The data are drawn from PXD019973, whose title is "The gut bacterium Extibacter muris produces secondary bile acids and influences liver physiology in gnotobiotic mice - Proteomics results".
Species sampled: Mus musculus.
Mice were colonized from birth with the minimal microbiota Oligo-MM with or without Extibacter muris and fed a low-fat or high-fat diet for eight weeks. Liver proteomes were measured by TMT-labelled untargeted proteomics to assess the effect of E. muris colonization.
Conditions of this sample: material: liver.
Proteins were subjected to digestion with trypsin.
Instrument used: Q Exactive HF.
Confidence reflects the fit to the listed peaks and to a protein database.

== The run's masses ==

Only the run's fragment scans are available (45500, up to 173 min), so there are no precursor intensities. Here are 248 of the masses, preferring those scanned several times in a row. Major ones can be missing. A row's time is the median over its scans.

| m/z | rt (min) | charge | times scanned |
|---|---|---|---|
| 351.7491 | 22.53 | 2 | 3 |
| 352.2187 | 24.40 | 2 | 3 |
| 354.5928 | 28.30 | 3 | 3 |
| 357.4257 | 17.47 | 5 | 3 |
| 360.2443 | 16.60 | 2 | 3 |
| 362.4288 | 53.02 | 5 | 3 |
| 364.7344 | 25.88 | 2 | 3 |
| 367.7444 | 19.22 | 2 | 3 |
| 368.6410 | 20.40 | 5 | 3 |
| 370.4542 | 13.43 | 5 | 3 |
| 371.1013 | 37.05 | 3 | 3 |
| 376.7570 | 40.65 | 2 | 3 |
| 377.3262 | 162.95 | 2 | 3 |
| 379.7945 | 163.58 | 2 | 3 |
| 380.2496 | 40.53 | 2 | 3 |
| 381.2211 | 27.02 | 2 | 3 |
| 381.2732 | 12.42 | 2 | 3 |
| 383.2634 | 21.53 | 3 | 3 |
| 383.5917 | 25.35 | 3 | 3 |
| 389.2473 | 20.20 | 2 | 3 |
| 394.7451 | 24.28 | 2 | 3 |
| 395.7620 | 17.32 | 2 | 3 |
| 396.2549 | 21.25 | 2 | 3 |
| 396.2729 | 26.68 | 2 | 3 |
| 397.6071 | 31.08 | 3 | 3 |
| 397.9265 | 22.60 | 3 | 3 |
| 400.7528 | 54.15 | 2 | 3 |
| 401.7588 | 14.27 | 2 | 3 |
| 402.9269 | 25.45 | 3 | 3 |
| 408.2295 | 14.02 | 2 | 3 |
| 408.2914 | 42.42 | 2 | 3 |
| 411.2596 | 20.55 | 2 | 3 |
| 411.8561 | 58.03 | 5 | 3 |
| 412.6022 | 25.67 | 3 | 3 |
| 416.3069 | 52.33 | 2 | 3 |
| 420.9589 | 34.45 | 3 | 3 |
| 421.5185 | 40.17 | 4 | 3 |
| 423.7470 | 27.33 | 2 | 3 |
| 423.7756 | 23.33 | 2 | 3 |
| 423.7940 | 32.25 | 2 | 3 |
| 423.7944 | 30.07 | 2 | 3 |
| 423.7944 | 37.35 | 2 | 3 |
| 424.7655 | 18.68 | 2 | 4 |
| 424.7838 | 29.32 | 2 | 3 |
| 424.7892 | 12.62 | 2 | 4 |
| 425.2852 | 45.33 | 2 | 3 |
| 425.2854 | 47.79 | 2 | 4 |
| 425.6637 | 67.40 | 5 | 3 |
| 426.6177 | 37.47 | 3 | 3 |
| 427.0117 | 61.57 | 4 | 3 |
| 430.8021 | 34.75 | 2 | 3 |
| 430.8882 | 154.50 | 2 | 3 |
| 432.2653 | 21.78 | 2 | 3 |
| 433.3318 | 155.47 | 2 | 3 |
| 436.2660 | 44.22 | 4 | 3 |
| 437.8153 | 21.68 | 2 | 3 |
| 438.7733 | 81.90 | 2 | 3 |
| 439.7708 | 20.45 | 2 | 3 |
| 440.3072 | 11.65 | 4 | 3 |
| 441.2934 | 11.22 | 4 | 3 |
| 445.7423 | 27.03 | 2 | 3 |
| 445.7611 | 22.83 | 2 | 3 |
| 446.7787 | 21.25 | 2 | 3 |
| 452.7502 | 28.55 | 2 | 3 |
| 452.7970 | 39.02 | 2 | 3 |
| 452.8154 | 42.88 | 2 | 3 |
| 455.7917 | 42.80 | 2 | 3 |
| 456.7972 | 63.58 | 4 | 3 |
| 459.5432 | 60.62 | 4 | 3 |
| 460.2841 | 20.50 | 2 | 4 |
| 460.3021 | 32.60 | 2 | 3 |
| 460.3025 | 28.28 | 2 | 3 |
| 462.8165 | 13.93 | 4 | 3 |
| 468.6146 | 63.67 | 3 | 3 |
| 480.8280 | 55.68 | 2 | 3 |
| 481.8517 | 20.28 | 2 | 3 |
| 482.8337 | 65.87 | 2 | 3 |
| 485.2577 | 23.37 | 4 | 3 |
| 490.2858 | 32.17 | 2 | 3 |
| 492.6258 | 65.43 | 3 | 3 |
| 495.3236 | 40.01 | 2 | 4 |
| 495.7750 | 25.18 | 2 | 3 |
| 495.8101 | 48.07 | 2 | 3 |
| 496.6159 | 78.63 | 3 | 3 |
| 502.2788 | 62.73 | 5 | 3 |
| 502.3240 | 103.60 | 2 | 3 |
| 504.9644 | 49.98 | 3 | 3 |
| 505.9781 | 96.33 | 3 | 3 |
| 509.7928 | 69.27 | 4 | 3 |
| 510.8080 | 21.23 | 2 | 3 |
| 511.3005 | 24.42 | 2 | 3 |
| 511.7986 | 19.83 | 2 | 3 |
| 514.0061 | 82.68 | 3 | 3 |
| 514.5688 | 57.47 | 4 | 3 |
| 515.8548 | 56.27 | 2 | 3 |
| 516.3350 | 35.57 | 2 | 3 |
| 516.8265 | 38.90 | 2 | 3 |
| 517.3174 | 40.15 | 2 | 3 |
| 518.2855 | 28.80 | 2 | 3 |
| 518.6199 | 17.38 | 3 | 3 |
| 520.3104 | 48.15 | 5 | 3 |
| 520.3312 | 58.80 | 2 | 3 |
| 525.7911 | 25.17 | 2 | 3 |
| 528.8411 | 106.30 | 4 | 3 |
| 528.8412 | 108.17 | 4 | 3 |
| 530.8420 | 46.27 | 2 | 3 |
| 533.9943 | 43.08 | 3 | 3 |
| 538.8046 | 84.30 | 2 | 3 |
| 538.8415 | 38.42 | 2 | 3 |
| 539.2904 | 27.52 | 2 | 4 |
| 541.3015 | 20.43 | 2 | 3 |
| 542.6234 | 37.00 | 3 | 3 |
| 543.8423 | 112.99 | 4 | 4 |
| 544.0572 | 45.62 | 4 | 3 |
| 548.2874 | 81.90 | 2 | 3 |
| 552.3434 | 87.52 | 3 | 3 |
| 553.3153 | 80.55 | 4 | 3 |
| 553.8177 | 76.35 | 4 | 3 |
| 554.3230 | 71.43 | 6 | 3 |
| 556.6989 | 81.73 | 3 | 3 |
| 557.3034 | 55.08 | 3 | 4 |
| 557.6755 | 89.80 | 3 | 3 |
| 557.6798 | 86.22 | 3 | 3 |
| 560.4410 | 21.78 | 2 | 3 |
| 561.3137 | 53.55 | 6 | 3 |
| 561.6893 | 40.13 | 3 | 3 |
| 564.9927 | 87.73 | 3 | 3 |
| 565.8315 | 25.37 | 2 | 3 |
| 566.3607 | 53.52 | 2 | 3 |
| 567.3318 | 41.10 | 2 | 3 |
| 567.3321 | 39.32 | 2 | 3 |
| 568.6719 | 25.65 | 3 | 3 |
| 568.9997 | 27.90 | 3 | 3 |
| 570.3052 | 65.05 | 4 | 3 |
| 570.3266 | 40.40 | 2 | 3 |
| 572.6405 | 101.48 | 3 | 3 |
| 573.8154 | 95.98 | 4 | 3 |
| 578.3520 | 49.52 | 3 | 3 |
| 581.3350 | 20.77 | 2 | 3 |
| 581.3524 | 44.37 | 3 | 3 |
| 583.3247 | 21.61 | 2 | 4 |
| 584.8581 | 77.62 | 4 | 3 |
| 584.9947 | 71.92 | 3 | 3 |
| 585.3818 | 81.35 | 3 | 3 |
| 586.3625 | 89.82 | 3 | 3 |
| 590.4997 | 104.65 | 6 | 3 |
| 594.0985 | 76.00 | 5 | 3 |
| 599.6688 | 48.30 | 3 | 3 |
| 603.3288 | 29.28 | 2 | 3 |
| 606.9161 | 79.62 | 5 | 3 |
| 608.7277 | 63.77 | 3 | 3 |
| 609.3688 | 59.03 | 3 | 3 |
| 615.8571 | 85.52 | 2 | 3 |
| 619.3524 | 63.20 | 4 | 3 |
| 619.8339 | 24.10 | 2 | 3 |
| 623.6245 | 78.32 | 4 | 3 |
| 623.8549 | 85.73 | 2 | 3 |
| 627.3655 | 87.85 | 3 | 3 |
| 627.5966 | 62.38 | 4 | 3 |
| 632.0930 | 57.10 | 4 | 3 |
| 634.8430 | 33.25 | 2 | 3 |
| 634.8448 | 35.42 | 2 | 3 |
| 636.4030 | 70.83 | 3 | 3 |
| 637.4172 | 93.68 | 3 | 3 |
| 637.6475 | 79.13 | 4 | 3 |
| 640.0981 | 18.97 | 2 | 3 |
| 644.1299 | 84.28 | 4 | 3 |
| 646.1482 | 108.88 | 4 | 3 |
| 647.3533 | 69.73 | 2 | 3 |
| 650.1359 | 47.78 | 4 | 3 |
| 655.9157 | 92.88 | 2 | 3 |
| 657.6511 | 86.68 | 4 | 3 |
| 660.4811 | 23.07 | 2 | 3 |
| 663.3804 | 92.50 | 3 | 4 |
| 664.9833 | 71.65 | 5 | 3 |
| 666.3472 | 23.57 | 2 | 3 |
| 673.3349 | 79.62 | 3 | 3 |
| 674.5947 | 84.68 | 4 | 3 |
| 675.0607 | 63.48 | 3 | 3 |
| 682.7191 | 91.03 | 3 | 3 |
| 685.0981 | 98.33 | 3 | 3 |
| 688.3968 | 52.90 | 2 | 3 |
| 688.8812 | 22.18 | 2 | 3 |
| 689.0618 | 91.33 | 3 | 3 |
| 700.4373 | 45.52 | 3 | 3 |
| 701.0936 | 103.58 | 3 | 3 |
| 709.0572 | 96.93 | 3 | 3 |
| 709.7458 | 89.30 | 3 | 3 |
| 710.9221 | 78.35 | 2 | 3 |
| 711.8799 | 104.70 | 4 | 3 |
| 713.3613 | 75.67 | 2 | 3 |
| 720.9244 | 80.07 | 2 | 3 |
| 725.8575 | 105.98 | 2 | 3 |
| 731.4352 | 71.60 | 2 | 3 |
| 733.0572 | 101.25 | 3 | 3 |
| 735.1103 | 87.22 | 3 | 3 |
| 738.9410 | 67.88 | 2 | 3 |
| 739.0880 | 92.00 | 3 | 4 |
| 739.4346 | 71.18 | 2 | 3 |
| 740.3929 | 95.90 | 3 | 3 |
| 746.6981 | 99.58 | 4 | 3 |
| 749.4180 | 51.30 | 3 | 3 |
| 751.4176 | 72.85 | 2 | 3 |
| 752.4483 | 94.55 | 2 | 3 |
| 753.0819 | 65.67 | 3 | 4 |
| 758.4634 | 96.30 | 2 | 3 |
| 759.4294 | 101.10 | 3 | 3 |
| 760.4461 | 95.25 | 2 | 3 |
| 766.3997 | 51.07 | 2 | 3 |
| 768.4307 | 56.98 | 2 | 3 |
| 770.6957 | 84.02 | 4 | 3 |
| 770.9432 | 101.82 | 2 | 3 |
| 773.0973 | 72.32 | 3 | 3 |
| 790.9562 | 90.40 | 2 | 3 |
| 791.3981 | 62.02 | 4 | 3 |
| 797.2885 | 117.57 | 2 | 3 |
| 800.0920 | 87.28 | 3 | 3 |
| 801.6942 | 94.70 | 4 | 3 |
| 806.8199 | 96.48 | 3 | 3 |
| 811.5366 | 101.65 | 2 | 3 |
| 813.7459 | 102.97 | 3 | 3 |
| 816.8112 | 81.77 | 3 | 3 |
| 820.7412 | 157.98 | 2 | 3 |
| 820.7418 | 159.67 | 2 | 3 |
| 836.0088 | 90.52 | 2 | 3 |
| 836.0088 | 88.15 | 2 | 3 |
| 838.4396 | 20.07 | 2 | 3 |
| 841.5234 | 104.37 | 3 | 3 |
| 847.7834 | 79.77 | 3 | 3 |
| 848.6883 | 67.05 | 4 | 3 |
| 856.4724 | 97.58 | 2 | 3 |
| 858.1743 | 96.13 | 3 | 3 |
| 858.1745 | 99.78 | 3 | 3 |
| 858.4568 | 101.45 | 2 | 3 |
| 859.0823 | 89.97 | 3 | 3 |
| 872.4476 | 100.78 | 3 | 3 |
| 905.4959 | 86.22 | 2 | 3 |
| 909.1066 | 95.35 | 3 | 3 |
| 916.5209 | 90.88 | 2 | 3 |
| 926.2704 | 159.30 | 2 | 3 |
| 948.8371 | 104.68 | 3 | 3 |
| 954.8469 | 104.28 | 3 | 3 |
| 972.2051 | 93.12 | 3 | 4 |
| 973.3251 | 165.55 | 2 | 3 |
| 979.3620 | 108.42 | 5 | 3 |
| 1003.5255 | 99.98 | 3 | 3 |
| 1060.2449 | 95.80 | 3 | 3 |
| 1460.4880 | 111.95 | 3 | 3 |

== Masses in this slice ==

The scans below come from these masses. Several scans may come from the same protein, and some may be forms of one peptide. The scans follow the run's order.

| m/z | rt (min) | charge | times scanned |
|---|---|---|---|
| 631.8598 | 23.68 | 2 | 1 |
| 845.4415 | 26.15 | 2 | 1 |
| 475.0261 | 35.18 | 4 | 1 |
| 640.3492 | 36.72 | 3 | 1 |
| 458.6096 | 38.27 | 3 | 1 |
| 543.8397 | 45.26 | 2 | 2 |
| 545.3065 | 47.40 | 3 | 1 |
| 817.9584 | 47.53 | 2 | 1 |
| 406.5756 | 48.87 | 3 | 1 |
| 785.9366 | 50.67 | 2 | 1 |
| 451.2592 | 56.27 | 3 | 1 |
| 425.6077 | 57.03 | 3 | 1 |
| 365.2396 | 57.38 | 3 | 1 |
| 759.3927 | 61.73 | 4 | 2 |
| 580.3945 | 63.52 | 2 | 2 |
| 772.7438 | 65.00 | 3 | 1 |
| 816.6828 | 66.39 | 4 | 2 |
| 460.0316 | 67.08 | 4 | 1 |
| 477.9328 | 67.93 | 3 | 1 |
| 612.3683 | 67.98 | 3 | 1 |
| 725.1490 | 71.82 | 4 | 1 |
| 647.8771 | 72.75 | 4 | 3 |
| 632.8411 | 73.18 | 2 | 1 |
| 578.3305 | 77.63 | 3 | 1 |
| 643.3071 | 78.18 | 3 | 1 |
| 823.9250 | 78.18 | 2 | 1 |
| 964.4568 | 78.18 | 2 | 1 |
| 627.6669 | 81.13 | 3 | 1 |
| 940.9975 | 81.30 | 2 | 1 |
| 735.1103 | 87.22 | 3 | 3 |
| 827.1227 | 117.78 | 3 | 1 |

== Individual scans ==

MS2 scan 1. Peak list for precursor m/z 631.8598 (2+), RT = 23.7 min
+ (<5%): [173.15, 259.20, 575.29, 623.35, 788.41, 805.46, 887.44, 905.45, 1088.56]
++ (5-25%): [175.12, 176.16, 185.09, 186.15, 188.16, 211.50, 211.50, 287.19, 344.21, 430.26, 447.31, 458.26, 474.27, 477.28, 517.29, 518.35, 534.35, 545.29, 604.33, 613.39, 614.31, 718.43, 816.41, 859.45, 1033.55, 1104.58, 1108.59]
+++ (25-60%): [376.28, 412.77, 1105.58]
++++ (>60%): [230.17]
Best candidate: [TMT6plex]-GGNSSPSAK[TMT6plex] (99%)
Assigned peaks:
y1 +K[TMT6plex]	376.28
y2 +A	447.31
y3 +S	534.35
y5 +SP	718.43
y6 +S	805.46
b1 +[TMT6plex]-G	287.19
b2 +G	344.21
b3 +N	458.26
b4 +S	545.29
b7 +SPS	816.41
b8 +A	887.44
y4-H2O	613.39
b5-H2O	614.31
a1	259.20
a3	430.26
a4	517.29
a7	788.41
a8	859.45
p-NH3^2	623.35
cleaved tag	230.17

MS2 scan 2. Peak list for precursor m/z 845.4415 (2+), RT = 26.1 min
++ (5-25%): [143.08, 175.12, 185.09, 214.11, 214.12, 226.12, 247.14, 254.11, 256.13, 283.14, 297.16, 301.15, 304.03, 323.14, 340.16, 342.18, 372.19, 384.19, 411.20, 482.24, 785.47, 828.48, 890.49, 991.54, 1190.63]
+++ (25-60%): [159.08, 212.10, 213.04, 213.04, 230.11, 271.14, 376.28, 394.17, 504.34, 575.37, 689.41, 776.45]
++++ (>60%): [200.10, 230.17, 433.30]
Best candidate: SAAQAAAQTNSNAAGK[TMT6plex] (95%)
Assigned peaks:
y1 +K[TMT6plex]	376.28
y2 +G	433.30
y3 +A	504.34
y4 +A	575.37
y5 +N	689.41
y6 +S	776.45
y7 +N	890.49
y8 +T	991.54
y10 +AQ	1190.63
b2 +SA	159.08
b3 +A	230.11
b3-H2O	212.10
b4-H2O	340.16
b5-H2O	411.20
b6-H2O	482.24
internal AA	143.08
internal AQ	200.10
internal AAA	214.12
internal AAQ	271.14
internal AQT-H2O	283.14
internal AQT	301.15
internal AAQA	342.18
internal AAQT	372.19
cleaved tag	230.17

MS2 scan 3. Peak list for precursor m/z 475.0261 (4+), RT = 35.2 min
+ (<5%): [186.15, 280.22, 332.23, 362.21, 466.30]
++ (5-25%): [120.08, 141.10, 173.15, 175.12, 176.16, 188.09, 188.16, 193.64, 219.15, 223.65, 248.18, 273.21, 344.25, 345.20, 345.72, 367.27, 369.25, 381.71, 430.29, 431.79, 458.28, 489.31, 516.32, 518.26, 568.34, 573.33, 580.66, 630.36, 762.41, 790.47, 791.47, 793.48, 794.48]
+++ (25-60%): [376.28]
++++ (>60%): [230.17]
Best candidate: [TMT6plex]-RFNDGTDEK[TMT6plex]K[TMT6plex] (99%)
Assigned peaks:
y1 +K[TMT6plex]	376.28
y2^2 +K[TMT6plex]	367.27
y3^2 +E	431.79
y4^2 +D	489.31
y6^2 +GT	568.34
b1^2 +[TMT6plex]-R	193.64
b4 +FND	762.41
b4^2	381.71
b7^2 +GTD	518.26
b2-NH3	516.32
b3-NH3	630.36
immonium F	120.08
cleaved tag	230.17

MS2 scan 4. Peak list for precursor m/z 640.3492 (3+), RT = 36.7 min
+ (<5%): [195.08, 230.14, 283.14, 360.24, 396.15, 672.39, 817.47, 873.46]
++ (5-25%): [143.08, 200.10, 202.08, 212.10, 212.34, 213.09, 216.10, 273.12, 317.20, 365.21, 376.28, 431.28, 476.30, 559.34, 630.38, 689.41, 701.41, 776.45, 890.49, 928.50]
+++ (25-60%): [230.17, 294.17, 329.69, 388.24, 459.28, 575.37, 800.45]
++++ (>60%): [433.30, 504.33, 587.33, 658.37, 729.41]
Compared with scan 2, this peptide measures about 229.16 Da heavier. Shared peaks include that scan's y1, y2, y3, y4, y5, y6 and y7. Moved by the same mass: scan 2's b2 to 388.24, b3 to 459.28.
Best candidate: [TMT6plex]-SAAQAAAQTNSNAAGK[TMT6plex] (99%)
Assigned peaks:
y1 +K[TMT6plex]	376.28
y2 +G	433.30
y3 +A	504.33
y4 +A	575.37
y5 +N	689.41
y6 +S	776.45
y7 +N	890.49
b1 +[TMT6plex]-S	317.20
b2 +A	388.24
b3 +A	459.28
b4 +Q	587.33
b5 +A	658.37
b6 +A	729.41
b7 +A	800.45
b8 +Q	928.50
y5-NH3	672.39
y7-NH3	873.46
a2	360.24
a3	431.28
a4	559.34
a5	630.38
a6	701.41
internal AA	143.08
internal AQ	200.10
internal NS	202.08
internal TN	216.10
internal SNA	273.12
cleaved tag	230.17

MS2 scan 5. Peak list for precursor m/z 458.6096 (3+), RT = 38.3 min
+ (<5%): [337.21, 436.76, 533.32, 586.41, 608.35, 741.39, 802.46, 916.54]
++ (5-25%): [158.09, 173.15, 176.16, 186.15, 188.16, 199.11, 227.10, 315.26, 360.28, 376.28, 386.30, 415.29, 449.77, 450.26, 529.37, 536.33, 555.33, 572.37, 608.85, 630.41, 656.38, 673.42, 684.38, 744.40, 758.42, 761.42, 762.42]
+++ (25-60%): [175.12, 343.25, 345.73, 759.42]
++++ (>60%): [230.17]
Best candidate: [TMT6plex]-LDPETGK[TMT6plex]R (99%)
Assigned peaks:
y1 +R	175.12
y4^2 +TGK[TMT6plex]	345.73
y6 +PE	916.54
b1 +[TMT6plex]-L	343.25
b3 +DP	555.33
b4 +E	684.38
y1-NH3	158.09
y3-NH3	572.37
y4-NH3	673.42
y4-NH3^2	337.21
y5-NH3	802.46
y6-H2O^2	449.77
y6-NH3^2	450.26
a1	315.26
a4	656.38
cleaved tag	230.17

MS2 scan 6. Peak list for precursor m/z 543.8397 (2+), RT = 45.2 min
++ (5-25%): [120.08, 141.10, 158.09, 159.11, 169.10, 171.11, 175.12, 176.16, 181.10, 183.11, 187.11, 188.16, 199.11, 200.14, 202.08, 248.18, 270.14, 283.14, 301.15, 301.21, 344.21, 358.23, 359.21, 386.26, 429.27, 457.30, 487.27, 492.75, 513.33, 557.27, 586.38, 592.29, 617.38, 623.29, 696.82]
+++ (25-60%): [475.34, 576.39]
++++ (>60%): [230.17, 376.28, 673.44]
Best candidate: VSNLPTVK[TMT6plex] (99%)
Assigned peaks:
y1 +K[TMT6plex]	376.28
y2 +V	475.34
y3 +T	576.39
y4 +P	673.44
b2 +VS	187.11
b3 +N	301.15
b2-H2O	169.10
b3-H2O	283.14
a2	159.11
internal PT-CO	171.11
internal PT-H2O	181.10
internal PT	199.11
internal SN	202.08
cleaved tag	230.17

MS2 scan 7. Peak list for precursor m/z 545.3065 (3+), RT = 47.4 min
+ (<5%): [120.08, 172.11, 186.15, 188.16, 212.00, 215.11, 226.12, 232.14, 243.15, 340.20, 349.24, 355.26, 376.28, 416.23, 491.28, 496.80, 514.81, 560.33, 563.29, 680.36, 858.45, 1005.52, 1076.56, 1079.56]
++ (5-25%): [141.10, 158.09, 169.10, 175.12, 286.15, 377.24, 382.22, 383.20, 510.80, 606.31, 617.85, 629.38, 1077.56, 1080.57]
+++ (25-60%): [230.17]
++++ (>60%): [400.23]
Best candidate: [TMT6plex]-FNDGK[TMT6plex]VDPAGR (99%)
Assigned peaks:
y1 +R	175.12
y2 +G	232.14
y4 +PA	400.23
y8^2	514.81
b1 +[TMT6plex]-F	377.24
b2 +N	491.28
b3 +D	606.31
b5^2 +GK[TMT6plex]	510.80
b6^2 +V	560.33
b7^2 +D	617.85
y1-NH3	158.09
y2-NH3	215.11
y3-NH3	286.15
y4-H2O	382.22
y4-NH3	383.20
a1	349.24
internal PA-CO	141.10
internal PA	169.10
internal PAG	226.12
internal DGK[TMT6plex]V	629.38
immonium F	120.08
cleaved tag	230.17

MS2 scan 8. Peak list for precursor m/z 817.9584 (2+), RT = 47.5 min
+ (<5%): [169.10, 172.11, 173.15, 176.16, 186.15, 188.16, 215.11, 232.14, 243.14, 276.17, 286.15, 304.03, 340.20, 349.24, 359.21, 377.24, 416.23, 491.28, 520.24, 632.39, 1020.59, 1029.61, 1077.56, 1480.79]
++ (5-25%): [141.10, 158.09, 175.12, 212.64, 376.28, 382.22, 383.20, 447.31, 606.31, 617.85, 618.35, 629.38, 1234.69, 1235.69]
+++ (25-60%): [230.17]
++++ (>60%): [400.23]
Best candidate: [TMT6plex]-FNDGK[TMT6plex]VDPAGR at M+1 (99%)
Assigned peaks:
y1 +R	175.12
y2 +G	232.14
y4 +PA	400.23
b1 +[TMT6plex]-F	377.24
b2 +N	491.28
b3 +D	606.31
b5 +GK[TMT6plex]	1020.59
b7 +VD	1234.69
b7^2	617.85
y1-NH3	158.09
y2-NH3	215.11
y3-NH3	286.15
y4-H2O	382.22
y4-NH3	383.20
a1	349.24
internal PA-CO	141.10
internal PA	169.10
internal DGK[TMT6plex]V	629.38
cleaved tag	230.17
b7^2+i	618.35
b7+i	1235.69

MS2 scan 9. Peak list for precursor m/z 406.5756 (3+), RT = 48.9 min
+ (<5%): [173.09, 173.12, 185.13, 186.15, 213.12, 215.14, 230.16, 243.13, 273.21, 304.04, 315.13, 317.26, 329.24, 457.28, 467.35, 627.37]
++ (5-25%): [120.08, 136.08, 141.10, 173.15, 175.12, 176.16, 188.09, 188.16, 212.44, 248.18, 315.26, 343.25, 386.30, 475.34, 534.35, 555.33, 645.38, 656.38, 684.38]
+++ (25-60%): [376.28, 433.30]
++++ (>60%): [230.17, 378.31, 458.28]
Compared with scan 5, the neutral mass is about 156.10 Da lighter. Recurring here: scan 5's b1, b3 and b4.
Best candidate: [TMT6plex]-LDPETGK[TMT6plex] (99%)
Assigned peaks:
y1 +K[TMT6plex]	376.28
y2 +G	433.30
y3 +T	534.35
b1 +[TMT6plex]-L	343.25
b2 +D	458.28
b3 +P	555.33
b4 +E	684.38
y4-H2O	645.38
a1	315.26
a4	656.38
cleaved tag	230.17

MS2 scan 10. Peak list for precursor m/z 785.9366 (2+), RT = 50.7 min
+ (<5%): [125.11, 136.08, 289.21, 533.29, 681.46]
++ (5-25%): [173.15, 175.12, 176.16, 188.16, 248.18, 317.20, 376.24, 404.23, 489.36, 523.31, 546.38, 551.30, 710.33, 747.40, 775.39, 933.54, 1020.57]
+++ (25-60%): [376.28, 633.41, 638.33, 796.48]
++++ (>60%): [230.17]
Best candidate: [TMT6plex]-SSFSHYSGLK[TMT6plex] (99%)
Assigned peaks:
y1 +K[TMT6plex]	376.28
y2 +L	489.36
y3 +G	546.38
y4 +S	633.41
y5 +Y	796.48
y6 +H	933.54
y7 +S	1020.57
b1 +[TMT6plex]-S	317.20
b2 +S	404.23
b3 +F	551.30
b4 +S	638.33
b5 +H	775.39
b3-H2O	533.29
a1	289.21
a2	376.24
a3	523.31
a5	747.40
immonium Y	136.08
cleaved tag	230.17

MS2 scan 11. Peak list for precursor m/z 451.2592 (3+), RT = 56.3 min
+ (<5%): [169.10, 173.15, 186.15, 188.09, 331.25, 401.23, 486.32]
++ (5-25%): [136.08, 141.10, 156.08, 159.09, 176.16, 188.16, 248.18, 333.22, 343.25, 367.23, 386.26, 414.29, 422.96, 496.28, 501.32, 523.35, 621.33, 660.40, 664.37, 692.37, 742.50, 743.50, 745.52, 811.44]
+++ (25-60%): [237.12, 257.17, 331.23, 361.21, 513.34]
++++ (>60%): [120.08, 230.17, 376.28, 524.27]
Best candidate: [TMT6plex]-MYPAFHK[TMT6plex] (99%)
Assigned peaks:
y1 +K[TMT6plex]	376.28
y2 +H	513.34
y2^2	257.17
y3 +F	660.40
y6^2 +YPA	496.28
b1 +[TMT6plex]-M	361.21
b2 +Y	524.27
b3 +P	621.33
b4 +A	692.37
a1	333.22
a4	664.37
internal PA-CO	141.10
internal PA	169.10
immonium F	120.08
immonium Y	136.08
cleaved tag	230.17

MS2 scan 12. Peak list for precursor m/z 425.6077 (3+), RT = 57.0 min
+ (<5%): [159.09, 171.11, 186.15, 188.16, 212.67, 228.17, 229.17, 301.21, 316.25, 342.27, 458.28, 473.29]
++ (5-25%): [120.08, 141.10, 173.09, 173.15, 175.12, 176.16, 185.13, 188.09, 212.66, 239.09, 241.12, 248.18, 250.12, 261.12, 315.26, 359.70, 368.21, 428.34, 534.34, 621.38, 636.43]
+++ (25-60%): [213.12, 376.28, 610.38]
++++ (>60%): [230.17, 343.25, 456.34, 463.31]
Best candidate: [TMT6plex]-IIPTSASK[TMT6plex] (99%)
Assigned peaks:
y1 +K[TMT6plex]	376.28
y2 +S	463.31
y3 +A	534.34
y4 +S	621.38
b1 +[TMT6plex]-I	343.25
b2 +I	456.34
b4-H2O	636.43
a1	315.26
a2	428.34
cleaved tag	230.17

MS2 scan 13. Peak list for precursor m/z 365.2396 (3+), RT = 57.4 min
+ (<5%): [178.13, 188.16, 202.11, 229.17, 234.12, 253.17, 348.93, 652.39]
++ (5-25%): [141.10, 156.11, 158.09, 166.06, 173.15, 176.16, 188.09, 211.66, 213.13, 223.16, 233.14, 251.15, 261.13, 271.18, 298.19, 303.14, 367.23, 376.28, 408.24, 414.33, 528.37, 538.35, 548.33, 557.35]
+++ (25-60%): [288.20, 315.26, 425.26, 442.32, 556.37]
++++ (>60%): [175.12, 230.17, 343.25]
Best candidate: [TMT6plex]-LVNLHLR (99%)
Assigned peaks:
y1 +R	175.12
y2 +L	288.20
y3 +H	425.26
y3^2	213.13
y4 +L	538.35
y5 +N	652.39
b1 +[TMT6plex]-L	343.25
b2 +V	442.32
b3 +N	556.37
y1-NH3	158.09
y2-NH3	271.18
y3-NH3	408.24
a1	315.26
a2	414.33
a3	528.37
internal LH-CO	223.16
internal LH	251.15
cleaved tag	230.17

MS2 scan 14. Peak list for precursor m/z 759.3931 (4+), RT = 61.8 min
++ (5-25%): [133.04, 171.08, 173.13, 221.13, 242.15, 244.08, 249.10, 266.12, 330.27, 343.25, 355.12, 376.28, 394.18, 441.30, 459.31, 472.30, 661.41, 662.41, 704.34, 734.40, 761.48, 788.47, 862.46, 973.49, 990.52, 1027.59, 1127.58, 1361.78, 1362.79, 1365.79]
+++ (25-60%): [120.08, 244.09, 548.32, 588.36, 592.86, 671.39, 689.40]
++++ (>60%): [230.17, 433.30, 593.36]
Best candidate: K[TMT6plex]TETVC[Carbamidomethyl]TFQDGALVQHQQWDGK[TMT6plex] (90%) / [TMT6plex]-KTETVC[Carbamidomethyl]TFQDGALVQHQQWDGK[TMT6plex] (5%)
Assigned peaks (best match):
y1 +K[TMT6plex]	376.28
y2 +G	433.30
y3 +D	548.32
y4 +W	734.40
y5 +Q	862.46
y6 +Q	990.52
y7 +H	1127.58
b2 +K[TMT6plex]T	459.31
b3 +E	588.36
b4 +T	689.40
b5 +V	788.47
y6-NH3	973.49
b2-H2O	441.30
b4-H2O	671.39
a1	330.27
a4	661.41
internal GAL	242.15
internal QD	244.09
internal QH	266.12
internal QHQ	394.18
immonium F	120.08
immonium C(cam)	133.04
cleaved tag	230.17

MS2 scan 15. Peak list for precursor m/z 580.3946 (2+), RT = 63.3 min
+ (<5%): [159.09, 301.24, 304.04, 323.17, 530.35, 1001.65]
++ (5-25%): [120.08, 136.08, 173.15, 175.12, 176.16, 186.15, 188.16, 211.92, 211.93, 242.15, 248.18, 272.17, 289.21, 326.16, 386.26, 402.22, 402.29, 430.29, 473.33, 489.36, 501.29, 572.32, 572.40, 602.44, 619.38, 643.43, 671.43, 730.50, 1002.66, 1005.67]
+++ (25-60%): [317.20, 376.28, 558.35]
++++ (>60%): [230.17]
Best candidate: [TMT6plex]-SLGLAIK[TMT6plex] (55%) / [TMT6plex]-SLGALIK[TMT6plex] (35%)
Assigned peaks (best match):
y1 +K[TMT6plex]	376.28
y2 +I	489.36
y5 +GLA	730.50
b1 +[TMT6plex]-S	317.20
b2 +L	430.29
b5 +GLA	671.43
a1	289.21
a2	402.29
a5	643.43
internal GLA	242.15
cleaved tag	230.17

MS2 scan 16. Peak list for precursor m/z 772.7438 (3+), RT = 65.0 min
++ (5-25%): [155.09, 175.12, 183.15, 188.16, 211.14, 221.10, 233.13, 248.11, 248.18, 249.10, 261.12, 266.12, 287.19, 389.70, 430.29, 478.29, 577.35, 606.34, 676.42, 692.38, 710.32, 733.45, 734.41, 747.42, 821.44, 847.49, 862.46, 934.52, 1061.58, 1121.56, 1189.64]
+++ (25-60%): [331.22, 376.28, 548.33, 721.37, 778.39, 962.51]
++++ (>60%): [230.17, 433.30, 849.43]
Against scan 14, this peptide measures about 718.33 Da lighter. Recurring here: scan 14's y1, y2, y3, y4 and y5.
Best candidate: [TMT6plex]-TFQDGALVQHQQWDGK[TMT6plex] (99%)
Assigned peaks:
y1 +K[TMT6plex]	376.28
y2 +G	433.30
y3 +D	548.33
y4 +W	734.41
y5 +Q	862.46
b1 +[TMT6plex]-T	331.22
b2 +F	478.29
b3 +Q	606.34
b4 +D	721.37
b5 +G	778.39
b6 +A	849.43
b7 +L	962.51
b8 +V	1061.58
b9 +Q	1189.64
a6	821.44
a7	934.52
internal QH	266.12
cleaved tag	230.17

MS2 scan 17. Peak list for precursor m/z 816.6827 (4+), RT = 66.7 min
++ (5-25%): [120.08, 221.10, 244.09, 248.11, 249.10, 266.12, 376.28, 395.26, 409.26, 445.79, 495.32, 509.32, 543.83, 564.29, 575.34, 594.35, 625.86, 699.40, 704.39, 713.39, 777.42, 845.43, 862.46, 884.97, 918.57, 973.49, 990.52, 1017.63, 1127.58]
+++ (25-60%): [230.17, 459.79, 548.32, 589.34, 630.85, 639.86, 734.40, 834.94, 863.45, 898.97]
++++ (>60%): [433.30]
Relative to scan 14, this peptide measures about 229.16 Da heavier. Shared peaks include scan 14's y1, y2, y3, y4, y5, y6 and y7. Shifted by that mass: that scan's b4 to 918.57, b5 to 1017.63.
Best candidate: [TMT6plex]-K[TMT6plex]TETVC[Carbamidomethyl]TFQDGALVQHQQWDGK[TMT6plex] (99%)
Assigned peaks:
y1 +K[TMT6plex]	376.28
y2 +G	433.30
y3 +D	548.32
y4 +W	734.40
y5 +Q	862.46
y6 +Q	990.52
y7 +H	1127.58
y7^2	564.29
b3^2 +[TMT6plex]-K[TMT6plex]TE	409.26
b4 +T	918.57
b4^2	459.79
b5 +V	1017.63
b5^2	509.32
b6^2 +C[Carbamidomethyl]	589.34
b7^2 +T	639.86
b8^2 +F	713.39
b9^2 +Q	777.42
b10^2 +D	834.94
b11^2 +G	863.45
b12^2 +A	898.97
y5-NH3	845.43
y6-NH3	973.49
b7-H2O^2	630.85
b8-H2O^2	704.39
internal QD	244.09
internal QH	266.12
immonium F	120.08
cleaved tag	230.17

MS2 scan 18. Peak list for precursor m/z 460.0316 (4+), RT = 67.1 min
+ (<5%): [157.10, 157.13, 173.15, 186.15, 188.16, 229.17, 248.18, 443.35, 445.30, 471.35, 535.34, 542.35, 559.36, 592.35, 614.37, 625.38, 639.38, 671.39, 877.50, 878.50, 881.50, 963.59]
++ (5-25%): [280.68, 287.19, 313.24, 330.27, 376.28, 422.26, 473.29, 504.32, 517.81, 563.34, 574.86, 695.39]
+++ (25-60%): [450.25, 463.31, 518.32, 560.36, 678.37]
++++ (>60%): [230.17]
Best candidate: [TMT6plex]-GYLDK[TMT6plex]LEPSK[TMT6plex] (99%)
Assigned peaks:
y1 +K[TMT6plex]	376.28
y2 +S	463.31
y3 +P	560.36
y3^2	280.68
b1 +[TMT6plex]-G	287.19
b2 +Y	450.25
b3 +L	563.34
b4 +D	678.37
b5^2 +K[TMT6plex]	518.32
b6^2 +L	574.86
b7^2 +E	639.38
y2-H2O	445.30
y3-H2O	542.35
y4-H2O	671.39
a2	422.26
a3	535.34
internal K[TMT6plex]L-CO	443.35
internal K[TMT6plex]L	471.35
internal DK[TMT6plex]	473.29
cleaved tag	230.17

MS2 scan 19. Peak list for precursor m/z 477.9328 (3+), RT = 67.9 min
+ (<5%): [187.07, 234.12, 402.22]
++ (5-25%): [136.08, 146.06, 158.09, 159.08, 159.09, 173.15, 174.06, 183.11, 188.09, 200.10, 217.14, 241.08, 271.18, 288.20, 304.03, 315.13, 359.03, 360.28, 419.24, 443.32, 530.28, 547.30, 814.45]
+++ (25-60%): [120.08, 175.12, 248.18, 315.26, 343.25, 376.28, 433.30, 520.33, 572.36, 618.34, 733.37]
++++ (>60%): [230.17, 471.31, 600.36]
Best candidate: [TMT6plex]-IQEVDAQMLR (99%)
Assigned peaks:
y1 +R	175.12
y2 +L	288.20
y3 +M	419.24
y4 +Q	547.30
y5 +A	618.34
y6 +D	733.37
b1 +[TMT6plex]-I	343.25
b2 +Q	471.31
b3 +E	600.36
b5 +VD	814.45
y1-NH3	158.09
y2-NH3	271.18
y3-NH3	402.22
y4-NH3	530.28
a1	315.26
a2	443.32
a3	572.36
internal DA-CO	159.08
internal DA	187.07
internal AQ	200.10
internal DAQ	315.13
cleaved tag	230.17

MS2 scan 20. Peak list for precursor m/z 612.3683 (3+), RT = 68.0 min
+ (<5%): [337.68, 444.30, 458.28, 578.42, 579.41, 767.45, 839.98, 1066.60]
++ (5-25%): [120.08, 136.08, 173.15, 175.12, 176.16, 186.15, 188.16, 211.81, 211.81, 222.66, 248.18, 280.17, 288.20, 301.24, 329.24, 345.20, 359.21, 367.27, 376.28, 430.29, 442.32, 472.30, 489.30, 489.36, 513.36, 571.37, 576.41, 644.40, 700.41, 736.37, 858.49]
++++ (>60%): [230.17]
Best candidate: [TMT6plex]-VLAMVDEDK[TMT6plex]K[TMT6plex] (99%)
Assigned peaks:
y1 +K[TMT6plex]	376.28
y2^2 +K[TMT6plex]	367.27
y4^2 +ED	489.30
b1 +[TMT6plex]-V	329.24
b2 +L	442.32
b3 +A	513.36
b4 +M	644.40
b6 +VD	858.49
a1	301.24
cleaved tag	230.17

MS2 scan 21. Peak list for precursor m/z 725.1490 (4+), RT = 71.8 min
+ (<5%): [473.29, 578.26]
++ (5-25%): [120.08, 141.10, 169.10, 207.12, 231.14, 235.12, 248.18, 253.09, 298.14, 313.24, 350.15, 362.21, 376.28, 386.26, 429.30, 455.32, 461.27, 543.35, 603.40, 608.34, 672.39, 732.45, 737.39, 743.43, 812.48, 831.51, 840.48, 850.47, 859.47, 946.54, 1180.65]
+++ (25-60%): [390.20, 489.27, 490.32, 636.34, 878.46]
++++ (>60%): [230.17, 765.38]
Best candidate: [TMT6plex]-C[Carbamidomethyl]VFELPAENAK[TMT6plex]PHDVEINK[TMT6plex] (99%)
Assigned peaks:
y1 +K[TMT6plex]	376.28
y2 +N	490.32
y3 +I	603.40
y4 +E	732.45
y5 +V	831.51
y6 +D	946.54
y8 +PH	1180.65
b1 +[TMT6plex]-C[Carbamidomethyl]	390.20
b2 +V	489.27
b3 +F	636.34
b4 +E	765.38
b5 +L	878.46
b11^2	859.47
y2-NH3	473.29
b11-H2O^2	850.47
a1	362.21
a2	461.27
a3	608.34
a4	737.39
internal PA-CO	141.10
internal PA	169.10
internal PH-CO	207.12
internal PH	235.12
internal HD	253.09
internal PAE	298.14
internal PHD	350.15
internal AK[TMT6plex]	429.30
internal K[TMT6plex]P	455.32
internal NAK[TMT6plex]	543.35
internal PHDVE	578.26
internal ENAK[TMT6plex]	672.39
internal PAENAK[TMT6plex]	840.48
immonium F	120.08
cleaved tag	230.17

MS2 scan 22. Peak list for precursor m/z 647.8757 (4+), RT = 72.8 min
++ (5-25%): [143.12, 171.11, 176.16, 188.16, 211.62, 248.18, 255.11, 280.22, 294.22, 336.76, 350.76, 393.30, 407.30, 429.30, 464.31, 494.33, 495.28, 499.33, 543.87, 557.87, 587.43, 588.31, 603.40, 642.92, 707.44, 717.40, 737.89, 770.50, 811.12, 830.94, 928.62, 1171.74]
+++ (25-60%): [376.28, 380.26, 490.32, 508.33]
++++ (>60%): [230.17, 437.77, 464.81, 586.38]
Best candidate: [TMT6plex]-K[TMT6plex]ILDSVGIEADDDRLNK[TMT6plex] (99%)
Assigned peaks:
y1 +K[TMT6plex]	376.28
y2 +N	490.32
y3 +L	603.40
y4^2 +R	380.26
y5^2 +D	437.77
y6^2 +D	495.28
y8^2 +AD	588.31
y11^2 +GIE	737.89
y13^2 +SV	830.94
b1 +[TMT6plex]-K[TMT6plex]	587.43
b1^2	294.22
b2^2 +I	350.76
b3^2 +L	407.30
b4 +D	928.62
b4^2	464.81
b5^2 +S	508.33
b6^2 +V	557.87
b7 +G	1171.74
b7^2	586.38
b8^2 +I	642.92
b9^2 +E	707.44
b5-H2O^2	499.33
internal GI-CO	143.12
internal GI	171.11
cleaved tag	230.17

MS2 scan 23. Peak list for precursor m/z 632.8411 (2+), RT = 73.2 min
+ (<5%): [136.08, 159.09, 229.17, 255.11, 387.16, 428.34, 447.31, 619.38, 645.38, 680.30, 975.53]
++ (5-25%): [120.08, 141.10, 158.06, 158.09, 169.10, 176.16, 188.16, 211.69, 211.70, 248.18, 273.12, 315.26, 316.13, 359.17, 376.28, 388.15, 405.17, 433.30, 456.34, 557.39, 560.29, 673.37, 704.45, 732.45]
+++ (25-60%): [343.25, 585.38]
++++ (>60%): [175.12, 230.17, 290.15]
Best candidate: [TMT6plex]-LLEFQN[Deamidated]DR (99%)
Assigned peaks:
y1 +R	175.12
y2 +D	290.15
y3 +N[Deamidated]	405.17
y5 +FQ	680.30
b1 +[TMT6plex]-L	343.25
b2 +L	456.34
b3 +E	585.38
b4 +F	732.45
b6 +QN[Deamidated]	975.53
y1-NH3	158.09
y2-NH3	273.12
y3-H2O	387.16
y3-NH3	388.15
a1	315.26
a2	428.34
a3	557.39
a4	704.45
immonium F	120.08
cleaved tag	230.17

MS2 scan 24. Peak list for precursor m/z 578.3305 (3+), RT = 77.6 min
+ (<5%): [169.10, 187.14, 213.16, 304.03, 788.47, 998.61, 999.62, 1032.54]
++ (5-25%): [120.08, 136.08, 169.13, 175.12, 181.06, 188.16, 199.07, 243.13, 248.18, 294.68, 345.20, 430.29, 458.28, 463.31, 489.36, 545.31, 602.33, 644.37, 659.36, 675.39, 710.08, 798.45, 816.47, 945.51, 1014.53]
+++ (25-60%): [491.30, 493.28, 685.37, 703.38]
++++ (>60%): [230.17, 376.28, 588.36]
Best candidate: [TMT6plex]-DLSGTLESIPDK[TMT6plex] (99%)
Assigned peaks:
y1 +K[TMT6plex]	376.28
y2 +D	491.30
y3 +P	588.36
y3^2	294.68
y5 +SI	788.47
b1 +[TMT6plex]-D	345.20
b2 +L	458.28
b3 +S	545.31
b4 +G	602.33
b5 +T	703.38
b6 +L	816.47
b7 +E	945.51
b8 +S	1032.54
b5-H2O	685.37
b6-H2O	798.45
b8-H2O	1014.53
a2	430.29
a5	675.39
internal LE	243.13
cleaved tag	230.17

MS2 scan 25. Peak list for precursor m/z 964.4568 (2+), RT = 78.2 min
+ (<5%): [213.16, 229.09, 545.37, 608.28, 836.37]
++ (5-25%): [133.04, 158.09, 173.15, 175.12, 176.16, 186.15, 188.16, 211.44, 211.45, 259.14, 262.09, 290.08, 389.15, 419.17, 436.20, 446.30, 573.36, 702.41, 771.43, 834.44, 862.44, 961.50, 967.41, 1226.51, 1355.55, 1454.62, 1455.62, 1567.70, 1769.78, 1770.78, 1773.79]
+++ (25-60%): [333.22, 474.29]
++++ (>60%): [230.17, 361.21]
Best candidate: [TMT6plex]-MIVEC[Carbamidomethyl]VMNNATC[Carbamidomethyl]TR (99%)
Assigned peaks:
y1 +R	175.12
y3 +C[Carbamidomethyl]T	436.20
y5 +AT	608.28
y7 +NN	836.37
y8 +M	967.41
y10 +C[Carbamidomethyl]V	1226.51
y11 +E	1355.55
y12 +V	1454.62
y13 +I	1567.70
b1 +[TMT6plex]-M	361.21
b2 +I	474.29
b3 +V	573.36
b4 +E	702.41
b5 +C[Carbamidomethyl]	862.44
b6 +V	961.50
y1-NH3	158.09
y2-NH3	259.14
y3-NH3	419.17
a1	333.22
a2	446.30
a3	545.37
a5	834.44
internal IV	213.16
internal NN	229.09
internal TC[Carbamidomethyl]	262.09
internal EC[Carbamidomethyl]	290.08
internal VEC[Carbamidomethyl]	389.15
immonium C(cam)	133.04
cleaved tag	230.17
y12+i	1455.62

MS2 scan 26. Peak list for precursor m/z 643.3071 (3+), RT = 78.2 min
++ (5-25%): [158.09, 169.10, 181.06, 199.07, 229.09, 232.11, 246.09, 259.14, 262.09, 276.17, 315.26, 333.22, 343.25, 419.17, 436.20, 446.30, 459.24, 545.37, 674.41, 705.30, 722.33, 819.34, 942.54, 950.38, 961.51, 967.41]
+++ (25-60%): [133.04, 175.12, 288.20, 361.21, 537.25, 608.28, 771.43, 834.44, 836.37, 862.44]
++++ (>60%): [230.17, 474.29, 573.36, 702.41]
Same neutral mass as scan 25, in a different charge state and at about the same time. Recurring here: scan 25's b4, b5, b6, y1, y3, y5, y7 and y8.
Best candidate: [TMT6plex]-MIVEC[Carbamidomethyl]VMNNATC[Carbamidomethyl]TR (99%)
Assigned peaks:
y1 +R	175.12
y2 +T	276.17
y3 +C[Carbamidomethyl]	436.20
y4 +T	537.25
y5 +A	608.28
y6 +N	722.33
y7 +N	836.37
y8 +M	967.41
b1 +[TMT6plex]-M	361.21
b2 +I	474.29
b3 +V	573.36
b4 +E	702.41
b5 +C[Carbamidomethyl]	862.44
b6 +V	961.51
y1-NH3	158.09
y2-NH3	259.14
y3-NH3	419.17
y6-NH3	705.30
y7-NH3	819.34
y8-NH3	950.38
a1	333.22
a2	446.30
a3	545.37
a4	674.41
a5	834.44
internal NN	229.09
internal MN	246.09
internal TC[Carbamidomethyl]	262.09
immonium C(cam)	133.04
cleaved tag	230.17

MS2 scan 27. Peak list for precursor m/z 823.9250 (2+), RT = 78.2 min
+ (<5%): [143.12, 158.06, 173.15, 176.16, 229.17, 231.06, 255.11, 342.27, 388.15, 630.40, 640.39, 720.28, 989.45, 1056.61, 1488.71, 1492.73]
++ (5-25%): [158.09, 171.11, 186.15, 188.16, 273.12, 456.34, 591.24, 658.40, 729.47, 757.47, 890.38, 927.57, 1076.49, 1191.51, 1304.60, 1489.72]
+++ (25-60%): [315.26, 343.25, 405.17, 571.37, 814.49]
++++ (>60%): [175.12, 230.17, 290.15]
Best candidate: [TMT6plex]-ILDSVGIEADDDR (99%)
Assigned peaks:
y1 +R	175.12
y2 +D	290.15
y3 +D	405.17
y5 +AD	591.24
y6 +E	720.28
y8 +GI	890.38
y9 +V	989.45
y10 +S	1076.49
y11 +D	1191.51
y12 +L	1304.60
b1 +[TMT6plex]-I	343.25
b2 +L	456.34
b3 +D	571.37
b4 +S	658.40
b5 +V	757.47
b6 +G	814.49
b7 +I	927.57
b8 +E	1056.61
y1-NH3	158.09
y2-NH3	273.12
y3-NH3	388.15
b4-H2O	640.39
a1	315.26
a4	630.40
a5	729.47
internal GI-CO	143.12
internal GI	171.11
internal DD	231.06
cleaved tag	230.17

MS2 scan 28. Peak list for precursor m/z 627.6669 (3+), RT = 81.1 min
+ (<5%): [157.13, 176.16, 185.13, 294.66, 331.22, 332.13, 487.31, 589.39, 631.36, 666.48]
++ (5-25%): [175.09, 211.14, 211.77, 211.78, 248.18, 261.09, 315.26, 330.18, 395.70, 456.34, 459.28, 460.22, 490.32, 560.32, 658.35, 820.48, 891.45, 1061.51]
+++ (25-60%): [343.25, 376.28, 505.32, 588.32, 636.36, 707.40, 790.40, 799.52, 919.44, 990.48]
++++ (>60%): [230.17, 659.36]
Best candidate: [TMT6plex]-TQEAMEAALAMEK[TMT6plex] (99%)
Assigned peaks:
y1 +K[TMT6plex]	376.28
y2 +E	505.32
y3 +M	636.36
y4 +A	707.40
y5 +L	820.48
b1 +[TMT6plex]-T	331.22
b2 +Q	459.28
b3 +E	588.32
b4 +A	659.36
b5 +M	790.40
b6 +E	919.44
b7 +A	990.48
b8 +A	1061.51
y2-H2O	487.31
a3	560.32
a4	631.36
a6	891.45
internal AL-CO	157.13
internal AL	185.13
internal ME	261.09
internal EAM	332.13
cleaved tag	230.17

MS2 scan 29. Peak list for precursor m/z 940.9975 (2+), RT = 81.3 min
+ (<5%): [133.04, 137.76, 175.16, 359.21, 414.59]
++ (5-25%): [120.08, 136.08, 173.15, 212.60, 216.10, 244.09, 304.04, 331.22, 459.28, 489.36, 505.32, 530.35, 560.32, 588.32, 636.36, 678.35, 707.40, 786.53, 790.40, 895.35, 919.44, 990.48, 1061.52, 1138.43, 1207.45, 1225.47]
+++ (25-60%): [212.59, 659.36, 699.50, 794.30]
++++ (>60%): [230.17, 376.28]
Same neutral mass as scan 28, at another charge and at about the same time. Shared peaks include scan 28's b5, b6, b7, b8, y1, y2, y3 and y4.
Best candidate: [TMT6plex]-TQEAMEAALAMEK[TMT6plex] (99%)
Assigned peaks:
y1 +K[TMT6plex]	376.28
y2 +E	505.32
y3 +M	636.36
y4 +A	707.40
b1 +[TMT6plex]-T	331.22
b2 +Q	459.28
b3 +E	588.32
b4 +A	659.36
b5 +M	790.40
b6 +E	919.44
b7 +A	990.48
b8 +A	1061.52
a3	560.32
cleaved tag	230.17

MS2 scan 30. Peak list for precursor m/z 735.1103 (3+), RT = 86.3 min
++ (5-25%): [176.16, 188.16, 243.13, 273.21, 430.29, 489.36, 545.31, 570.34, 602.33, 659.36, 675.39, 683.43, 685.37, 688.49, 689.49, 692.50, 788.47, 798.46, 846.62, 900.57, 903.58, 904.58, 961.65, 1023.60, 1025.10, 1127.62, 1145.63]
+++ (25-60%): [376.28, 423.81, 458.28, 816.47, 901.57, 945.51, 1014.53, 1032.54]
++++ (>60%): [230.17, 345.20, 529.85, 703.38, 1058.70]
Compared with scan 24, this peptide measures about 470.34 Da heavier. Recurring here: scan 24's b2, b3, b4, b5, b6, b7, b8 and y1. Shifted by that mass, divided by the ion's charge: that scan's y2 to 961.65 (y4 here), y3 to 1058.70 (y5 here), y3^2 to 529.85 (y5^2 here).
Best candidate: [TMT6plex]-DLSGTLESIPDK[TMT6plex]LK[TMT6plex] (99%)
Assigned peaks:
y1 +K[TMT6plex]	376.28
y2 +L	489.36
y3 +K[TMT6plex]	846.62
y3^2	423.81
y4 +D	961.65
y5 +P	1058.70
y5^2	529.85
b1 +[TMT6plex]-D	345.20
b2 +L	458.28
b3 +S	545.31
b4 +G	602.33
b5 +T	703.38
b6 +L	816.47
b7 +E	945.51
b8 +S	1032.54
b9 +I	1145.63
b5-H2O	685.37
b6-H2O	798.46
b8-H2O	1014.53
b9-H2O	1127.62
a2	430.29
a5	675.39
a6	788.47
internal LE	243.13
internal PDK[TMT6plex]	570.34
internal IPDK[TMT6plex]	683.43
cleaved tag	230.17

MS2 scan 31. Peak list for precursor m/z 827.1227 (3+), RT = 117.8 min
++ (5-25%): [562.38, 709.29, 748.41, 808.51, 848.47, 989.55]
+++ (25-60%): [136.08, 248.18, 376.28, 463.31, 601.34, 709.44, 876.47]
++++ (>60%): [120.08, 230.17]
Best candidate: [TMT6plex]-EELFQLFSYGEVVFVSK[TMT6plex] (99%)
Assigned peaks:
y1 +K[TMT6plex]	376.28
y2 +S	463.31
y3 +V	562.38
y4 +F	709.44
y5 +V	808.51
b3 +[TMT6plex]-EEL	601.34
b4 +F	748.41
b5 +Q	876.47
b6 +L	989.55
a5	848.47
immonium F	120.08
immonium Y	136.08
cleaved tag	230.17

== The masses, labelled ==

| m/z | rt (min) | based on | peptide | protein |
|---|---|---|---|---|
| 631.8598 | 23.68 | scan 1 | [TMT6plex]-GGNSSPSAK[TMT6plex] | Rplp2 |
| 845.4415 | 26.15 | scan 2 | SAAQAAAQTNSNAAGK[TMT6plex] | Serbp1 |
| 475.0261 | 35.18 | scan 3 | [TMT6plex]-RFNDGTDEK[TMT6plex]K[TMT6plex] | Atp5f1a |
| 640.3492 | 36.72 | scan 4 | [TMT6plex]-SAAQAAAQTNSNAAGK[TMT6plex] | Serbp1 |
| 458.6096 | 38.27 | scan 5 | [TMT6plex]-LDPETGK[TMT6plex]R | Rgn |
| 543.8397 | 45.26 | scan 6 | VSNLPTVK[TMT6plex] | Gsta3 |
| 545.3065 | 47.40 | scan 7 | [TMT6plex]-FNDGK[TMT6plex]VDPAGR | Rgn |
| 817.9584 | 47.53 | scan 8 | [TMT6plex]-FNDGK[TMT6plex]VDPAGR at M+1 | Rgn |
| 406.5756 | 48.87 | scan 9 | [TMT6plex]-LDPETGK[TMT6plex] | Rgn |
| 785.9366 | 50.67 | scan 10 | [TMT6plex]-SSFSHYSGLK[TMT6plex] | Serbp1 |
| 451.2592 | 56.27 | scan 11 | [TMT6plex]-MYPAFHK[TMT6plex] | Gulo |
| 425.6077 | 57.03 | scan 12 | [TMT6plex]-IIPTSASK[TMT6plex] | Vapb |
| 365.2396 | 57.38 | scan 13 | [TMT6plex]-LVNLHLR | Ftl1 |
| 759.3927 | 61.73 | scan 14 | K[TMT6plex]TETVC[Carbamidomethyl]TFQDGALVQHQQWDGK[TMT6plex] (site uncertain) | Fabp5 |
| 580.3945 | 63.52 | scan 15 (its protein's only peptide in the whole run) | [TMT6plex]-SLGLAIK[TMT6plex] (uncertain) | Gpr179, if the peptide is right (rests on one peptide) |
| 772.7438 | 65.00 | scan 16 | [TMT6plex]-TFQDGALVQHQQWDGK[TMT6plex] | Fabp5 |
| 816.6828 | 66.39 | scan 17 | [TMT6plex]-K[TMT6plex]TETVC[Carbamidomethyl]TFQDGALVQHQQWDGK[TMT6plex] | Fabp5 |
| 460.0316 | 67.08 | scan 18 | [TMT6plex]-GYLDK[TMT6plex]LEPSK[TMT6plex] | Atp5f1a |
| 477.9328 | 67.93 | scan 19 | [TMT6plex]-IQEVDAQMLR | Uqcrc1 |
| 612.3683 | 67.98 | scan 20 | [TMT6plex]-VLAMVDEDK[TMT6plex]K[TMT6plex] | Rgn |
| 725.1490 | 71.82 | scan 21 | [TMT6plex]-C[Carbamidomethyl]VFELPAENAK[TMT6plex]PHDVEINK[TMT6plex] | Vapb |
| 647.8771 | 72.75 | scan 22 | [TMT6plex]-K[TMT6plex]ILDSVGIEADDDRLNK[TMT6plex] | Rplp2 |
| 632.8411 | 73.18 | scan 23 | [TMT6plex]-LLEFQN[Deamidated]DR | Ftl1 |
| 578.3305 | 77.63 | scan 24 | [TMT6plex]-DLSGTLESIPDK[TMT6plex] | Apoc1 |
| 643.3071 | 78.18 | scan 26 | [TMT6plex]-MIVEC[Carbamidomethyl]VMNNATC[Carbamidomethyl]TR | Fabp5 |
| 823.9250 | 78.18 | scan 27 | [TMT6plex]-ILDSVGIEADDDR | Rplp2 |
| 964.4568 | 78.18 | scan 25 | [TMT6plex]-MIVEC[Carbamidomethyl]VMNNATC[Carbamidomethyl]TR | Fabp5 |
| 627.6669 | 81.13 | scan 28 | [TMT6plex]-TQEAMEAALAMEK[TMT6plex] | Ftl1 |
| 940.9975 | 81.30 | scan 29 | [TMT6plex]-TQEAMEAALAMEK[TMT6plex] | Ftl1 |
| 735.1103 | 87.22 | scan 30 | [TMT6plex]-DLSGTLESIPDK[TMT6plex]LK[TMT6plex] | Apoc1 |
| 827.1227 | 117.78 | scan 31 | [TMT6plex]-EELFQLFSYGEVVFVSK[TMT6plex] | Khk |

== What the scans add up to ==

- Scans 1, 22 and 27: 3 peptides of Large ribosomal subunit protein P2 (Rplp2, P99027). These scans cover residues 13-21 and 25-41 of its 115 residues.
- Scans 2, 4 and 10: 2 peptides of SERPINE1 mRNA-binding protein 1 (Serbp1, Q9CY58). These scans cover residues 53-68 and 202-211 of its 407 residues.
- Scans 3 and 18: 2 peptides of ATP synthase F(1) complex subunit alpha, mitochondrial (Atp5f1a, Q03265). These scans cover residues 231-240 and 494-503 of its 553 residues.
- Scans 5, 7, 8, 9 and 20: 4 peptides of Regucalcin (Rgn, Q64374). These scans cover residues 89-98, 102-112 and 227-234 of its 299 residues.
- Scans 12 and 21: 2 peptides of Vesicle-associated membrane protein-associated protein B (Vapb, Q9QY76). These scans cover residues 121-147 of its 243 residues.
- Scans 13, 23, 28 and 29: 3 peptides of Ferritin light chain 1 (Ftl1, P29391). These scans cover residues 20-26, 66-73 and 93-105 of its 183 residues.
- Scans 14, 16, 17, 25 and 26: 3 peptides of Fatty acid-binding protein 5 (Fabp5, Q05816). These scans cover residues 82-103 and 116-129 of its 135 residues.
- Scans 24 and 30: 2 peptides of Apolipoprotein C-I (Apoc1, P34928). These scans cover residues 29-42 of its 88 residues.